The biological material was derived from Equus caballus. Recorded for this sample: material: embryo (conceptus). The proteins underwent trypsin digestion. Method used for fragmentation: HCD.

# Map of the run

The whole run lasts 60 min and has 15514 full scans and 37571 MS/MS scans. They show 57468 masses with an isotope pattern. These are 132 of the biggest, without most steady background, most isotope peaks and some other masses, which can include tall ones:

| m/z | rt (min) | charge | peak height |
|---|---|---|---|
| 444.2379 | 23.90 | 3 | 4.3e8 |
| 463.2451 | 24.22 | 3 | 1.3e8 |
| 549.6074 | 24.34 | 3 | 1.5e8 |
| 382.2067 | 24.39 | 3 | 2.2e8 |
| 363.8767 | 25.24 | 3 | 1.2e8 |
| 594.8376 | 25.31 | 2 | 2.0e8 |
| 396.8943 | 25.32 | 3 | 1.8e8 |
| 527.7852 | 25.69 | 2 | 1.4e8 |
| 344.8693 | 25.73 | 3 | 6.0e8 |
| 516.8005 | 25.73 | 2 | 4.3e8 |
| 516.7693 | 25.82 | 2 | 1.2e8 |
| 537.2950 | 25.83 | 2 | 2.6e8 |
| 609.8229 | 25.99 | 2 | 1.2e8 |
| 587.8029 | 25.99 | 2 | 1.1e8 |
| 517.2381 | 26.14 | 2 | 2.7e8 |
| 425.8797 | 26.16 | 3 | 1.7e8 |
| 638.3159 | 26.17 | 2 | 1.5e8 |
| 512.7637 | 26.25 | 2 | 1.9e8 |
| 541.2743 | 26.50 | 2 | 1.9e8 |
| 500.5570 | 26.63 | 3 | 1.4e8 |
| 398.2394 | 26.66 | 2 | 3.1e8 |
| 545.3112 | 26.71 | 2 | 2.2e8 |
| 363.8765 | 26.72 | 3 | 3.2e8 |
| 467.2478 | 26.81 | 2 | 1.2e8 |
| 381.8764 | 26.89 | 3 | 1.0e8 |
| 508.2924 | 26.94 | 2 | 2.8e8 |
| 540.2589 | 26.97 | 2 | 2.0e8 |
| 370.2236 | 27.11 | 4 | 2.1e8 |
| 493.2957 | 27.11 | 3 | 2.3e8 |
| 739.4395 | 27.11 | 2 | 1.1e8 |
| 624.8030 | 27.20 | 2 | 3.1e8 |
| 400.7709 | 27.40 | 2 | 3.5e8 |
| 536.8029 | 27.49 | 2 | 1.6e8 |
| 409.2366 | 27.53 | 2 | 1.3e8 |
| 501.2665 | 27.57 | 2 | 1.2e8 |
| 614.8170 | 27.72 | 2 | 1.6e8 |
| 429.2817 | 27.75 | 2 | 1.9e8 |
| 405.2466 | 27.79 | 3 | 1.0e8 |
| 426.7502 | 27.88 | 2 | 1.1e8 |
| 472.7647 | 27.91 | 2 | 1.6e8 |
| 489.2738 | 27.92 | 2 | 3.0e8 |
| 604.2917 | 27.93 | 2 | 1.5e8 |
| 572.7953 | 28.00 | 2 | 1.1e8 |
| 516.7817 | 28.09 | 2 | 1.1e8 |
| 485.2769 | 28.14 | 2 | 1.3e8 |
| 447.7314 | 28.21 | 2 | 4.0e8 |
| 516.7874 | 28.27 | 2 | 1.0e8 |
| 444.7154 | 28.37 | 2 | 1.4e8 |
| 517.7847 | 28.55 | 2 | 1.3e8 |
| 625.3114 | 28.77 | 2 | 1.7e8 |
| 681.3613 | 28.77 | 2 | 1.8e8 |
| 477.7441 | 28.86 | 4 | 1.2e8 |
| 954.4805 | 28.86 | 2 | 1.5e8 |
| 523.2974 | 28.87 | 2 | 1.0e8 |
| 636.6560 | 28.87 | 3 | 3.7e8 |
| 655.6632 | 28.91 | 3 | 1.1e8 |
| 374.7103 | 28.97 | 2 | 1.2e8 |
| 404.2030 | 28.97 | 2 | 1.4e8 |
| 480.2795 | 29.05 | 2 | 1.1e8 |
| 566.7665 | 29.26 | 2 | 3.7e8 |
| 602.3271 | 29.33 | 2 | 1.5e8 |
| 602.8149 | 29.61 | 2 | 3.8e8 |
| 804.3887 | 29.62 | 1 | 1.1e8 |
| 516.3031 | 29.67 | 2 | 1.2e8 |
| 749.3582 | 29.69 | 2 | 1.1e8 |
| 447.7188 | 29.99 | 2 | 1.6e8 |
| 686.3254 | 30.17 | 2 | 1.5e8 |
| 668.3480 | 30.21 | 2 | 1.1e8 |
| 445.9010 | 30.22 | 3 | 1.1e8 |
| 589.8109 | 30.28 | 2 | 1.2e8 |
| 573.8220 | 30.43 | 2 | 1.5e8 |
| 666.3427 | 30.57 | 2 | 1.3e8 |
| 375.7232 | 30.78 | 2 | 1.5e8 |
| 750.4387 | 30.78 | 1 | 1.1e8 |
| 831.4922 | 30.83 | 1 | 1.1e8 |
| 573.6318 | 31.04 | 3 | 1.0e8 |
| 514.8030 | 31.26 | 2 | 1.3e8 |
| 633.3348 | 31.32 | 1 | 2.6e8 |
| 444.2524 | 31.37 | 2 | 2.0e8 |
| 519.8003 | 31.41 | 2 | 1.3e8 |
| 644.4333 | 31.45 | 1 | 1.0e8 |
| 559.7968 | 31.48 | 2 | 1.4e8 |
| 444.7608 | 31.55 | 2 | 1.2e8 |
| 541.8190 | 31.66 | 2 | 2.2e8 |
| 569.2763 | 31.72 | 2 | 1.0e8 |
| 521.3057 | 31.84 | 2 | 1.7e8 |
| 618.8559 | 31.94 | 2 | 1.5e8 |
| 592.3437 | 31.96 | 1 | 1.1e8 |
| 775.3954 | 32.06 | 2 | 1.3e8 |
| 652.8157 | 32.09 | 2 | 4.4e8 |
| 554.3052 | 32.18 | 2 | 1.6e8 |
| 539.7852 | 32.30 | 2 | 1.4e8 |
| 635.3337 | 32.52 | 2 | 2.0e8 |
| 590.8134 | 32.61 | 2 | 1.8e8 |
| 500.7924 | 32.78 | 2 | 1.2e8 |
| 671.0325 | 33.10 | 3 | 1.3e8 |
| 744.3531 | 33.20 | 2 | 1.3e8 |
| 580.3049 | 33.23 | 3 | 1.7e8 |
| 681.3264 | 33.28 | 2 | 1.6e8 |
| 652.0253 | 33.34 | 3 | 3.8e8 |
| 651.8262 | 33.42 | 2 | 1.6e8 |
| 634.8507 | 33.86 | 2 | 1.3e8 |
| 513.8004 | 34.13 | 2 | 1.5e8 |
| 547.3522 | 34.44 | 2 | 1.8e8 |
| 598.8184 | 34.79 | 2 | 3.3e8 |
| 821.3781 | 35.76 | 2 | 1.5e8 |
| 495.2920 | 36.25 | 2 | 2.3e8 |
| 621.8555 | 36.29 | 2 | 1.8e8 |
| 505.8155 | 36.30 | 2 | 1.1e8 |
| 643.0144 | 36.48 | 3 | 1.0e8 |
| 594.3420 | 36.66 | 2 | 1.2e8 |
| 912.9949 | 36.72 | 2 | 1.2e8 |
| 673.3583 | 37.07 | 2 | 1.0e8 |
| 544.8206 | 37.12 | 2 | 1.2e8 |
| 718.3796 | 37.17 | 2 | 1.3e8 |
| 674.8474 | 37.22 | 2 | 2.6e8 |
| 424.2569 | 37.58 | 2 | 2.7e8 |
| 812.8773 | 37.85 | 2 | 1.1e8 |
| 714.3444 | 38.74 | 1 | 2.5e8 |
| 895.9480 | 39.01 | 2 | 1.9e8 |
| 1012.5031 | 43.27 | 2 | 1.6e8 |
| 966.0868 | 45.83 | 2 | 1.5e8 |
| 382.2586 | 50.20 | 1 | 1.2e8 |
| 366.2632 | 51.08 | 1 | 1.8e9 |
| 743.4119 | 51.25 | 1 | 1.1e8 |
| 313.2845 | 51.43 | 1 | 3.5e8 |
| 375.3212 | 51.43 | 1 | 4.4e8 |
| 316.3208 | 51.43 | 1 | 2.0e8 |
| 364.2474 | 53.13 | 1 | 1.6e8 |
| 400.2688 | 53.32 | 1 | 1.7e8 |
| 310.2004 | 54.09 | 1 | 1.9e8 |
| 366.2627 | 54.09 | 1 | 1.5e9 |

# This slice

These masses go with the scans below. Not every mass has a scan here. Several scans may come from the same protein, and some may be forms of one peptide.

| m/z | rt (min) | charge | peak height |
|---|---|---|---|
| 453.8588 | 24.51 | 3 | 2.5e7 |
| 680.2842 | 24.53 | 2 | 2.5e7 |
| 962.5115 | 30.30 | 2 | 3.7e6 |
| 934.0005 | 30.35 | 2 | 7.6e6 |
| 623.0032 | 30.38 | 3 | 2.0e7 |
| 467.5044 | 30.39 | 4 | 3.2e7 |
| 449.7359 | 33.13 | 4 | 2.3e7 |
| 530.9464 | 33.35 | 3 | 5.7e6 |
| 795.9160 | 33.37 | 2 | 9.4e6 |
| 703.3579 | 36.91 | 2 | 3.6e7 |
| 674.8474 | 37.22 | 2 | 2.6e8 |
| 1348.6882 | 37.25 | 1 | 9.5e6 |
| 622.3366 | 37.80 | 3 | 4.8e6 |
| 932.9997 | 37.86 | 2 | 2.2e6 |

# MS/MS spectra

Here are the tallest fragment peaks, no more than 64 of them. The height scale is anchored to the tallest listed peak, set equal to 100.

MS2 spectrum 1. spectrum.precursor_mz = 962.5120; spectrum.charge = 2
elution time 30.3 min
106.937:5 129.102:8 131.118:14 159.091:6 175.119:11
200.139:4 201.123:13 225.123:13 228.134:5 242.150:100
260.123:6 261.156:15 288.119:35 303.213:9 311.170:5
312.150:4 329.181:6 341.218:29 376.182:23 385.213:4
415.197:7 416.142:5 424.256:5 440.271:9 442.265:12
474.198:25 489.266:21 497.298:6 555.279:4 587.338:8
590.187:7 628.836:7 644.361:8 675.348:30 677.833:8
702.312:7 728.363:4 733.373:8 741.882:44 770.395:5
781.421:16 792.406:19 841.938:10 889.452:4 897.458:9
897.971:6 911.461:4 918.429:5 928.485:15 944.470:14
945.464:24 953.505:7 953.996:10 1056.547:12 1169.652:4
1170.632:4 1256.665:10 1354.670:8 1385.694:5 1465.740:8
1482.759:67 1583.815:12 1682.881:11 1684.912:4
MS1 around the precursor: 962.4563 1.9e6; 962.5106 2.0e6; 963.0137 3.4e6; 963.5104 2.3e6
Assigned peaks: {"y2+": 303.213, "y3+": 440.271, "y4+": 587.338, "y5+": 781.421, "y6+": 928.485, "y7+": 1056.547, "y9+": 1256.665, "y9++": 628.836, "y10+": 1385.694, "y11+": 1482.759, "y11++": 741.882, "y12+": 1583.815, "y12++": 792.406, "y13+": 1682.881, "y13++": 841.938, "b2+": 242.150, "b3+": 341.218, "b4+": 442.265, "b14++": 889.452, "y1-H2O+": 129.102, "y6-NH3+": 911.461, "y11-NH3+": 1465.740, "y11-NH3++": 733.373, "y14-NH3++": 897.458, "b2-NH3+": 225.123, "b4-H2O+": 424.256, "prec-H2O++": 953.505, "prec-NH3++": 953.996, "int. QV-CO": 200.139, "int. VT": 201.123, "int. QV": 228.134, "int. QVT-H2O": 311.170, "int. QVT": 329.181, "int. PESLQ": 555.279}
Peptide matches:
- IQVTPESLQFH(cam)FHRK	50%
- IQVTPESLQFHFH(cam)RK	25%
These differ only in where the modification sits.
Source protein: Uterocalin (Q28388), if the peptide is right

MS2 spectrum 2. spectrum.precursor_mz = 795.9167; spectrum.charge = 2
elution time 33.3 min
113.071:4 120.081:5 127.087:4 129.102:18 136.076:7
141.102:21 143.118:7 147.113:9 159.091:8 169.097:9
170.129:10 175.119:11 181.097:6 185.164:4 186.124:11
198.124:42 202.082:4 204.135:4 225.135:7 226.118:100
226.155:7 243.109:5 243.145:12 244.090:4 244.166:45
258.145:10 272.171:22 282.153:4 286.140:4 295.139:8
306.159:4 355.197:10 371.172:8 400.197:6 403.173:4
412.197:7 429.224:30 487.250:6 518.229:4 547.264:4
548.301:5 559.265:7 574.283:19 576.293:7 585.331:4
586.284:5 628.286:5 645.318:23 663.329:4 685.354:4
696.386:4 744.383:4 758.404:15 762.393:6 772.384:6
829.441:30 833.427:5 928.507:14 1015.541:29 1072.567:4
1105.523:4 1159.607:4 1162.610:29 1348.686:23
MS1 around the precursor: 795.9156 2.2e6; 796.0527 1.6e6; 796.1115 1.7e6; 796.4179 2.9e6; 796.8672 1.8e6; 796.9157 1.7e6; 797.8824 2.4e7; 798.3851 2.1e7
Assigned peaks: {"y1+": 147.113, "y2+": 244.166, "y4+": 487.250, "y5+": 574.283, "y6+": 645.318, "y7+": 758.404, "y8+": 829.441, "y9+": 928.507, "y10+": 1015.541, "y11+": 1162.610, "y12+": 1348.686, "b2+": 243.145, "b3+": 429.224, "b4+": 576.293, "b5+": 663.329, "b6+": 762.393, "b7+": 833.427, "y1-H2O+": 129.102, "y2-H2O+": 226.155, "y3-H2O+": 355.197, "b2-H2O+": 225.135, "b2-NH3+": 226.118, "b3-NH3+": 412.197, "b4-NH3+": 559.265, "b6-H2O+": 744.383, "a4+": 548.301, "int. SN": 202.082, "int. NE": 244.090, "int. SVA": 258.145, "immonium F": 120.081, "immonium W": 159.091}
Peptide matches:
- (cam)-GKWFSVALASNEPK	65%
- GK(cam)WFSVALASNEPK	10%
These differ only in where the modification sits.
Source protein: Uterocalin (Q28388), if the peptide is right

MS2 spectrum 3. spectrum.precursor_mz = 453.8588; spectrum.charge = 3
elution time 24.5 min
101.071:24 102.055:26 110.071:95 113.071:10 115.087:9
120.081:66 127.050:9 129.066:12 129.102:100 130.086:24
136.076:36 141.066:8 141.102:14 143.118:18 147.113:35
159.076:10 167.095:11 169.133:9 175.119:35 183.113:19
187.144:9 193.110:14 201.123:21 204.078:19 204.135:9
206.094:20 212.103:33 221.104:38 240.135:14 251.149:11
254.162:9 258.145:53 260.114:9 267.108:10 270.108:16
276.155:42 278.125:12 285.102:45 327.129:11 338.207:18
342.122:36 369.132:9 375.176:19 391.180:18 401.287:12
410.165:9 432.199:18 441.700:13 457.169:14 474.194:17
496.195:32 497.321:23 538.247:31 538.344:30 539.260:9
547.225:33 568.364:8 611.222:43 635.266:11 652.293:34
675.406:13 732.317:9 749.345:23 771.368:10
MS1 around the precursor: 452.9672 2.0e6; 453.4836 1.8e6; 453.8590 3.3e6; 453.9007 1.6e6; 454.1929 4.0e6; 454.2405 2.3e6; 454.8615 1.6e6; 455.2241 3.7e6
Assigned peaks: {"y1+": 147.113, "y2+": 276.155, "y3+": 391.180, "y4+": 538.247, "y5+": 652.293, "y6+": 749.345, "y6++": 375.176, "b2+": 285.102, "b3+": 342.122, "b5+": 496.195, "b6+": 611.222, "y1-H2O+": 129.102, "y1-NH3+": 130.086, "y2-H2O+": 258.145, "y5-NH3+": 635.266, "y6-NH3+": 732.317, "b2-CH4SO+": 221.104, "b3-CH4SO+": 278.125, "b5-CH4SO+": 432.199, "b6-CH4SO+": 547.225, "int. PN": 212.103, "int. PGD": 270.108, "int. DPN": 327.129, "int. DPNF": 474.194, "immonium E": 102.055, "immonium H": 110.071, "immonium F": 120.081}
Peptide matches:
- HM(ox)GPGDPNFDEK	98%
Source protein: Uterocalin (Q28388)

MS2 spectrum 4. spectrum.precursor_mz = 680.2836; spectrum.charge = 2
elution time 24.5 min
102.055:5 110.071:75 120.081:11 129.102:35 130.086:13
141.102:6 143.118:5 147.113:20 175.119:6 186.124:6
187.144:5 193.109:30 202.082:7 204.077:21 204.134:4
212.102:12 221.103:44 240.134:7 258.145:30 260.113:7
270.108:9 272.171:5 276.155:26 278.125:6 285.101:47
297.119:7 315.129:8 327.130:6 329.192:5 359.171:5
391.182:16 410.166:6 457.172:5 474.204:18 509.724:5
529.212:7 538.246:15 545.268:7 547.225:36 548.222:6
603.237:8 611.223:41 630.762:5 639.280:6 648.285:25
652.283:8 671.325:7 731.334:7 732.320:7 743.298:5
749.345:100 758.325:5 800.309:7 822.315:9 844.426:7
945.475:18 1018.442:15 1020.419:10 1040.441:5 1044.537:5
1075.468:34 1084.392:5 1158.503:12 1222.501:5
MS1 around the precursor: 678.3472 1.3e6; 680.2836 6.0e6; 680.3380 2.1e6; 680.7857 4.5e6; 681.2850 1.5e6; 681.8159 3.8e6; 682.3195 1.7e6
Same neutral mass as scan 3, at another charge and at about the same time. Recurring here: that scan's b2+, b6+, y1+, y2+, y3+, y4+ and y6+.
Assigned peaks: {"y1+": 147.113, "y2+": 276.155, "y3+": 391.182, "y4+": 538.246, "y6+": 749.345, "y9+": 1018.442, "y9++": 509.724, "y10+": 1075.468, "y11+": 1222.501, "b2+": 285.101, "b6+": 611.223, "b8+": 822.315, "y1-H2O+": 129.102, "y1-NH3+": 130.086, "y2-H2O+": 258.145, "y6-H2O+": 731.334, "y6-NH3+": 732.320, "y11-CH4SO+": 1158.503, "y11-NH3++": 603.237, "b2-CH4SO+": 221.103, "b3-CH4SO+": 278.125, "b6-CH4SO+": 547.225, "b8-CH4SO+": 758.325, "b10-CH4SO+": 1020.419, "prec-CH4SO++": 648.285, "int. PN": 212.102, "int. PGD": 270.108, "int. DPN": 327.130, "int. PNF": 359.171, "immonium E": 102.055, "immonium H": 110.071, "immonium F": 120.081}
Peptide matches:
- HM(ox)GPGDPNFDEK	99%
Source protein: Uterocalin (Q28388)

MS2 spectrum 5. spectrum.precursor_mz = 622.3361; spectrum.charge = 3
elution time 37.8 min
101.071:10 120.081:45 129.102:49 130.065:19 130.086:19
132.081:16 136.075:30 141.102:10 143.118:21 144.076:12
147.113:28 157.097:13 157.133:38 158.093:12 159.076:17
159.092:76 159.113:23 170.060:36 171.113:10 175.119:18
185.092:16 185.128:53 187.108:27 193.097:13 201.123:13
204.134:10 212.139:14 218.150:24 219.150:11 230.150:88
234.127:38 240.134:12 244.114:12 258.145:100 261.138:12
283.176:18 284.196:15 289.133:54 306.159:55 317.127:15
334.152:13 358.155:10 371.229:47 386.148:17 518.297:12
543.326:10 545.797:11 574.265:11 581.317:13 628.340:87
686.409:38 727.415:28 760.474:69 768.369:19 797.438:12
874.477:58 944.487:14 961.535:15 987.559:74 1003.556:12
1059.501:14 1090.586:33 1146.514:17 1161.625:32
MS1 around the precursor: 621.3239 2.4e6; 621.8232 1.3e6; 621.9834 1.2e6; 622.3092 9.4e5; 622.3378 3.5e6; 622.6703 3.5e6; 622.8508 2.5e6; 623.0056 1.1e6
Assigned peaks: {"y1+": 147.113, "y2+": 218.150, "y6+": 760.474, "y8+": 1003.556, "y9+": 1090.586, "y9++": 545.797, "y10+": 1161.625, "y10++": 581.317, "b2+": 334.152, "y1-H2O+": 129.102, "y1-NH3+": 130.086, "y2-NH3+": 201.123, "a2+": 306.159, "int. SVA-H2O": 240.134, "int. SVA": 258.145, "int. VAL": 284.196, "int. SVAL": 371.229, "int. PK(cam)FI": 543.326, "immonium F": 120.081, "immonium W": 159.092}
Peptide matches:
- WFSVALASNEPK(cam)FIAK	35%
Source protein: Uterocalin (Q28388), if the peptide is right

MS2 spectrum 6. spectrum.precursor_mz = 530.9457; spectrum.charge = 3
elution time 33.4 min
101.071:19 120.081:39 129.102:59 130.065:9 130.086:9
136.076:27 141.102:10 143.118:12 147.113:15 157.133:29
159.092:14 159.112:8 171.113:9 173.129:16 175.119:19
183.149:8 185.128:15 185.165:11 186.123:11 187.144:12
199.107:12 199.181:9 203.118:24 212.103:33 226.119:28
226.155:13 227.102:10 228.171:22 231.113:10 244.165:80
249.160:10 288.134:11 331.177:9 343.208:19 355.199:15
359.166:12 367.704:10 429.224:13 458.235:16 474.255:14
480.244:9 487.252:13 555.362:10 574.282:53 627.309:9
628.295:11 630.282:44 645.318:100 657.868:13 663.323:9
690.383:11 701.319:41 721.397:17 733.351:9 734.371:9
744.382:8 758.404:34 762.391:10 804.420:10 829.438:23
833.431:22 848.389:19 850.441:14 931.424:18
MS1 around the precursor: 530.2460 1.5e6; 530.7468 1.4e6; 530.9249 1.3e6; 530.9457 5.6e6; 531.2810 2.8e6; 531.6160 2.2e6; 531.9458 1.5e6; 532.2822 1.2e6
Assigned peaks: {"y1+": 147.113, "y2+": 244.165, "y4+": 487.252, "y5+": 574.282, "y6+": 645.318, "y7+": 758.404, "y8+": 829.438, "b3+": 429.224, "b5+": 663.323, "b6+": 762.391, "b7+": 833.431, "y1-H2O+": 129.102, "y1-NH3+": 130.086, "y2-H2O+": 226.155, "y3-H2O+": 355.199, "y6-H2O+": 627.309, "y6-NH3+": 628.295, "b2-NH3+": 226.119, "b6-H2O+": 744.382, "int. VA-CO": 143.118, "int. AL-CO": 157.133, "int. VA": 171.113, "int. AL": 185.128, "int. EP-CO": 199.107, "int. EP": 227.102, "immonium F": 120.081, "immonium W": 159.092}
Peptide matches:
- (cam)-GKWFSVALASNEPK	60%
- GK(cam)WFSVALASNEPK	10%
These differ only in where the modification sits.
Source protein: Uterocalin (Q28388), if the peptide is right

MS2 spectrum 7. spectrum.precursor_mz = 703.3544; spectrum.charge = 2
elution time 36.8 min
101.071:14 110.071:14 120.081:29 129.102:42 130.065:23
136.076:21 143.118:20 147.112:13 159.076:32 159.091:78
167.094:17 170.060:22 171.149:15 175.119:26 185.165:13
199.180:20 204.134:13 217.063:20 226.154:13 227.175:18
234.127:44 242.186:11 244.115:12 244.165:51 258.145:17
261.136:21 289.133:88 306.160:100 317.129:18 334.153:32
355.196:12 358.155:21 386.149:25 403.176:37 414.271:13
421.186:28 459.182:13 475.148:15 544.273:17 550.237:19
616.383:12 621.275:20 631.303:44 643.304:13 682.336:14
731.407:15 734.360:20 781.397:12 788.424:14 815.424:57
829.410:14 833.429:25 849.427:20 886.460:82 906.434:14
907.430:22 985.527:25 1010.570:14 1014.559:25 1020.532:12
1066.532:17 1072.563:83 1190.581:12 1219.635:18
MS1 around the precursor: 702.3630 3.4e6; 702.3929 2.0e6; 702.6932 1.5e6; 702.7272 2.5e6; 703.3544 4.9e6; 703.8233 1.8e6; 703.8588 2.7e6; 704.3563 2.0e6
Assigned peaks: {"y1+": 147.112, "y2+": 244.165, "y4+": 544.273, "y5+": 631.303, "y7+": 815.424, "y8+": 886.460, "y9+": 985.527, "y10+": 1072.563, "y11+": 1219.635, "b2+": 334.153, "b3+": 421.186, "y1-H2O+": 129.102, "y2-H2O+": 226.154, "b3-H2O+": 403.176, "a2+": 306.160, "int. AS": 159.076, "int. SVA": 258.145, "int. ASNE(cam)": 459.182, "immonium F": 120.081, "immonium W": 159.091}
Peptide matches:
- WFSVALASNE(cam)PK	65%
Source protein: Uterocalin (Q28388), if the peptide is right

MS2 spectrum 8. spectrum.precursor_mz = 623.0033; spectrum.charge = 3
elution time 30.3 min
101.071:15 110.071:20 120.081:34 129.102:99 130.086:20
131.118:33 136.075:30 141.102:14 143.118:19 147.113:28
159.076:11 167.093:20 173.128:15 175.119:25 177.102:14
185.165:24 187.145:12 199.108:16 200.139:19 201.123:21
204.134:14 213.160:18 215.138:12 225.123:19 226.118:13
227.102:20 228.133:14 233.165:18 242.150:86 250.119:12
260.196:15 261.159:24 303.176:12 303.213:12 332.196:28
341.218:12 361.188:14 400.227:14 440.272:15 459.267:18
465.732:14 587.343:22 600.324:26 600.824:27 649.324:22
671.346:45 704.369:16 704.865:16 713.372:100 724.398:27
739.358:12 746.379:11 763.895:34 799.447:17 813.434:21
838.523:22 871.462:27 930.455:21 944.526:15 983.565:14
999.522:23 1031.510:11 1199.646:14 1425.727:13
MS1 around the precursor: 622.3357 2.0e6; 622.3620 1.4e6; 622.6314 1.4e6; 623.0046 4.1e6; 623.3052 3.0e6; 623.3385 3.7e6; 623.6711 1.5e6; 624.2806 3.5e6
Assigned peaks: {"y1+": 147.113, "y2+": 303.213, "y3+": 440.272, "y4+": 587.343, "y5+": 724.398, "y6+": 871.462, "y7+": 999.522, "y9+": 1199.646, "y9++": 600.324, "y11+": 1425.727, "y11++": 713.372, "y12++": 763.895, "y13++": 813.434, "b2+": 242.150, "b3+": 341.218, "y1-H2O+": 129.102, "y1-NH3+": 130.086, "y11-H2O++": 704.369, "y11-NH3++": 704.865, "b2-NH3+": 225.123, "int. VT-CO": 173.128, "int. TP": 199.108, "int. QV-CO": 200.139, "int. VT": 201.123, "int. PE": 227.102, "int. QV": 228.133, "immonium Q": 101.071, "immonium H": 110.071, "immonium F": 120.081, "y9++ iso1": 600.824}
Peptide matches:
- IQVTPESLQFHFHRK	99%
Source protein: Uterocalin (Q28388)

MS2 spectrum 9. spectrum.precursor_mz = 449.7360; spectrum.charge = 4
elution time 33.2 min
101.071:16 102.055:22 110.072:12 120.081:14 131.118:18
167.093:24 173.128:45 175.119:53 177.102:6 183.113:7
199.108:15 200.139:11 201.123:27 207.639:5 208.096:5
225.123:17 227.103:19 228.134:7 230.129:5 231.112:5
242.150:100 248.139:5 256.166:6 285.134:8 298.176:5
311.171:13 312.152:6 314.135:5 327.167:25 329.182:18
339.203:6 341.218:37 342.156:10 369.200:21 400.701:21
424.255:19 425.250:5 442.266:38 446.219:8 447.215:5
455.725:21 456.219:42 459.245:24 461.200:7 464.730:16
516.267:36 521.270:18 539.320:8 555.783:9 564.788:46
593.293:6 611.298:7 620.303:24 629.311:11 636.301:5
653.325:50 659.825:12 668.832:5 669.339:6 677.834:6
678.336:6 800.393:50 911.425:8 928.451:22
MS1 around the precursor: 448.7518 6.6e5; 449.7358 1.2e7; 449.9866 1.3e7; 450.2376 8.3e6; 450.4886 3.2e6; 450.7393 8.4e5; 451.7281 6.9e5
Compared with scan 8, the neutral mass is about 71.07 Da lighter. Recurring here: that scan's b2+ and b3+. Moved by the same mass: scan 8's y3+ to 369.200 (y2+ here), y4+ to 516.267 (y3+ here), y5+ to 653.325 (y4+ here), y6+ to 800.393 (y5+ here), y7+ to 928.451 (y6+ here).
Assigned peaks: {"y1+": 175.119, "y2+": 369.200, "y3+": 516.267, "y4+": 653.325, "y4++": 327.167, "y5+": 800.393, "y5++": 400.701, "y6+": 928.451, "y6++": 464.730, "y7++": 521.270, "y8++": 564.788, "y9++": 629.311, "y10++": 677.834, "b2+": 242.150, "b3+": 341.218, "b4+": 442.266, "b5+": 539.320, "y4-NH3+": 636.301, "y6-NH3+": 911.425, "y6-NH3++": 456.219, "y8-H2O++": 555.783, "y9-H2O++": 620.303, "y10-H2O++": 668.832, "b2-NH3+": 225.123, "b4-H2O+": 424.255, "int. VT-CO": 173.128, "int. VT-H2O": 183.113, "int. TP": 199.108, "int. QV-CO": 200.139, "int. VT": 201.123, "int. PE": 227.103, "int. QV": 228.134, "int. FH": 285.134, "int. VTP": 298.176, "int. QVT-H2O": 311.171, "int. PES": 314.135, "int. QVT": 329.182, "int. FH(cam)": 342.156, "immonium Q": 101.071, "immonium E": 102.055, "immonium H": 110.072, "immonium F": 120.081, "y10-H2O++ iso1": 669.339, "y10++ iso1": 678.336}
Peptide matches:
- IQVTPESLQFHFH(cam)R	70%
Source protein: Uterocalin (Q28388), if the peptide is right

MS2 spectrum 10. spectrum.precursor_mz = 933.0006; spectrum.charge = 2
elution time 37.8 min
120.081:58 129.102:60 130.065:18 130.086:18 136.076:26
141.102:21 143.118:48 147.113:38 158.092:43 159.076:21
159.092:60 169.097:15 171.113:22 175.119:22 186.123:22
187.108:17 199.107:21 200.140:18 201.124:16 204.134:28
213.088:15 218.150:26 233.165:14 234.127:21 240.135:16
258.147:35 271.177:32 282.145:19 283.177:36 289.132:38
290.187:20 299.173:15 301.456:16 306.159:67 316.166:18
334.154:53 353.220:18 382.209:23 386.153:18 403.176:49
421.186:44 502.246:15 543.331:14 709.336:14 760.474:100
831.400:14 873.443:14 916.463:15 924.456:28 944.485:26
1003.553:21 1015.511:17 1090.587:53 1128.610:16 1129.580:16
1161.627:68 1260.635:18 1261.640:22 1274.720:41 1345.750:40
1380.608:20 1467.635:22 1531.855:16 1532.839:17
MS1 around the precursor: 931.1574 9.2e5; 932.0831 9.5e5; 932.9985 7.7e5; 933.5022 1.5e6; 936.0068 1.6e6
Assigned peaks: {"y1+": 147.113, "y2+": 218.150, "y6+": 760.474, "y8+": 1003.553, "y9+": 1090.587, "y10+": 1161.627, "y11+": 1274.720, "y12+": 1345.750, "y14+": 1531.855, "b2+": 334.154, "b3+": 421.186, "y1-H2O+": 129.102, "y1-NH3+": 130.086, "y2-H2O+": 200.140, "y2-NH3+": 201.124, "b3-H2O+": 403.176, "b4-H2O+": 502.246, "a2+": 306.159, "int. VA-CO": 143.118, "int. AS": 159.076, "int. SV-H2O": 169.097, "int. VA": 171.113, "int. SV": 187.108, "int. SVA-H2O": 240.135, "int. SVA": 258.147, "int. PK(cam)": 283.177, "int. PK(cam)FI": 543.331, "immonium F": 120.081, "immonium W": 159.092}
Peptide matches:
- WFSVALASNEPK(cam)FIAK	70%
Source protein: Uterocalin (Q28388), if the peptide is right

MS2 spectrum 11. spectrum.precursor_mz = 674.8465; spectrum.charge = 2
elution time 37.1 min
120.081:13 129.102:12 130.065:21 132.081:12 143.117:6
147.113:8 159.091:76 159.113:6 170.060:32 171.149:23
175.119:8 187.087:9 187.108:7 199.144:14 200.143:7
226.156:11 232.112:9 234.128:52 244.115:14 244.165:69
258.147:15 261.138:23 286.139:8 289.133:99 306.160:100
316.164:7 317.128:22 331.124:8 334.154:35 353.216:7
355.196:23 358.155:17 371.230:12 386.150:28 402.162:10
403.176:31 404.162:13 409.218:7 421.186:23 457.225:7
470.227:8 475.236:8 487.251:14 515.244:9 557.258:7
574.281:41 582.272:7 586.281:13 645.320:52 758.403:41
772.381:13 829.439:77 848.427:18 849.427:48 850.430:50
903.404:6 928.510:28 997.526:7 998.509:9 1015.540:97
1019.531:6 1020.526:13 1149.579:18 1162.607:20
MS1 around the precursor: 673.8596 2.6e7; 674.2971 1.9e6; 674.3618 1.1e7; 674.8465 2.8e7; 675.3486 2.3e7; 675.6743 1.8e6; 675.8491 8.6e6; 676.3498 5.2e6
Assigned peaks: {"y1+": 147.113, "y2+": 244.165, "y4+": 487.251, "y5+": 574.281, "y6+": 645.320, "y7+": 758.403, "y8+": 829.439, "y9+": 928.510, "y10+": 1015.540, "y11+": 1162.607, "b2+": 334.154, "b3+": 421.186, "y1-H2O+": 129.102, "y2-H2O+": 226.156, "y3-H2O+": 355.196, "y4-NH3+": 470.227, "y5-NH3+": 557.258, "y10-H2O+": 997.526, "y10-NH3+": 998.509, "b3-H2O+": 403.176, "a2+": 306.160, "int. SV-CO": 159.113, "int. SV": 187.108, "int. SVA": 258.147, "int. SNE": 331.124, "int. SVAL": 371.230, "int. ASNE": 402.162, "immonium F": 120.081, "immonium W": 159.091}
Peptide matches:
- WFSVALASNEPK	99%
Source protein: Uterocalin (Q28388)

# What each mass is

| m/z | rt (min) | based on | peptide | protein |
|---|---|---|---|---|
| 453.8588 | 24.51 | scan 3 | HM(ox)GPGDPNFDEK | Uterocalin (Q28388) |
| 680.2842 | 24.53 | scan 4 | HM(ox)GPGDPNFDEK | Uterocalin (Q28388) |
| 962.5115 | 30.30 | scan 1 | IQVTPESLQFH(cam)FHRK (only a guess) | Uterocalin (Q28388), if the peptide is right |
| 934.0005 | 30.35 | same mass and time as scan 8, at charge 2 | IQVTPESLQFHFHRK | Uterocalin (Q28388) |
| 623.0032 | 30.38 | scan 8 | IQVTPESLQFHFHRK | Uterocalin (Q28388) |
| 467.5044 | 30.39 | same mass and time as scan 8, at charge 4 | IQVTPESLQFHFHRK | Uterocalin (Q28388) |
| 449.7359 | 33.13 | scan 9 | IQVTPESLQFHFH(cam)R (uncertain) | Uterocalin (Q28388), if the peptide is right |
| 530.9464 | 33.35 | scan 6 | (cam)-GKWFSVALASNEPK (uncertain) | Uterocalin (Q28388), if the peptide is right |
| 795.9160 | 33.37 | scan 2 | (cam)-GKWFSVALASNEPK (uncertain) | Uterocalin (Q28388), if the peptide is right |
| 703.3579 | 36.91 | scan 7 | WFSVALASNE(cam)PK (uncertain) | Uterocalin (Q28388), if the peptide is right |
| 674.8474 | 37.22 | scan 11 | WFSVALASNEPK | Uterocalin (Q28388) |
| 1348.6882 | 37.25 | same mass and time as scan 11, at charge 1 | WFSVALASNEPK | Uterocalin (Q28388) |
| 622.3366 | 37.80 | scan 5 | WFSVALASNEPK(cam)FIAK (only a guess) | Uterocalin (Q28388), if the peptide is right |
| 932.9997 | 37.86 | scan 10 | WFSVALASNEPK(cam)FIAK (uncertain) | Uterocalin (Q28388), if the peptide is right |

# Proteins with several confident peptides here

- Scans 3, 4, 8 and 11: 3 peptides of Uterocalin (Q28388). These scans cover residues 20-31, 37-48 and 63-77 of its 180 residues. Scans 1, 2, 5, 6, 7, 9 and 10 may belong here too.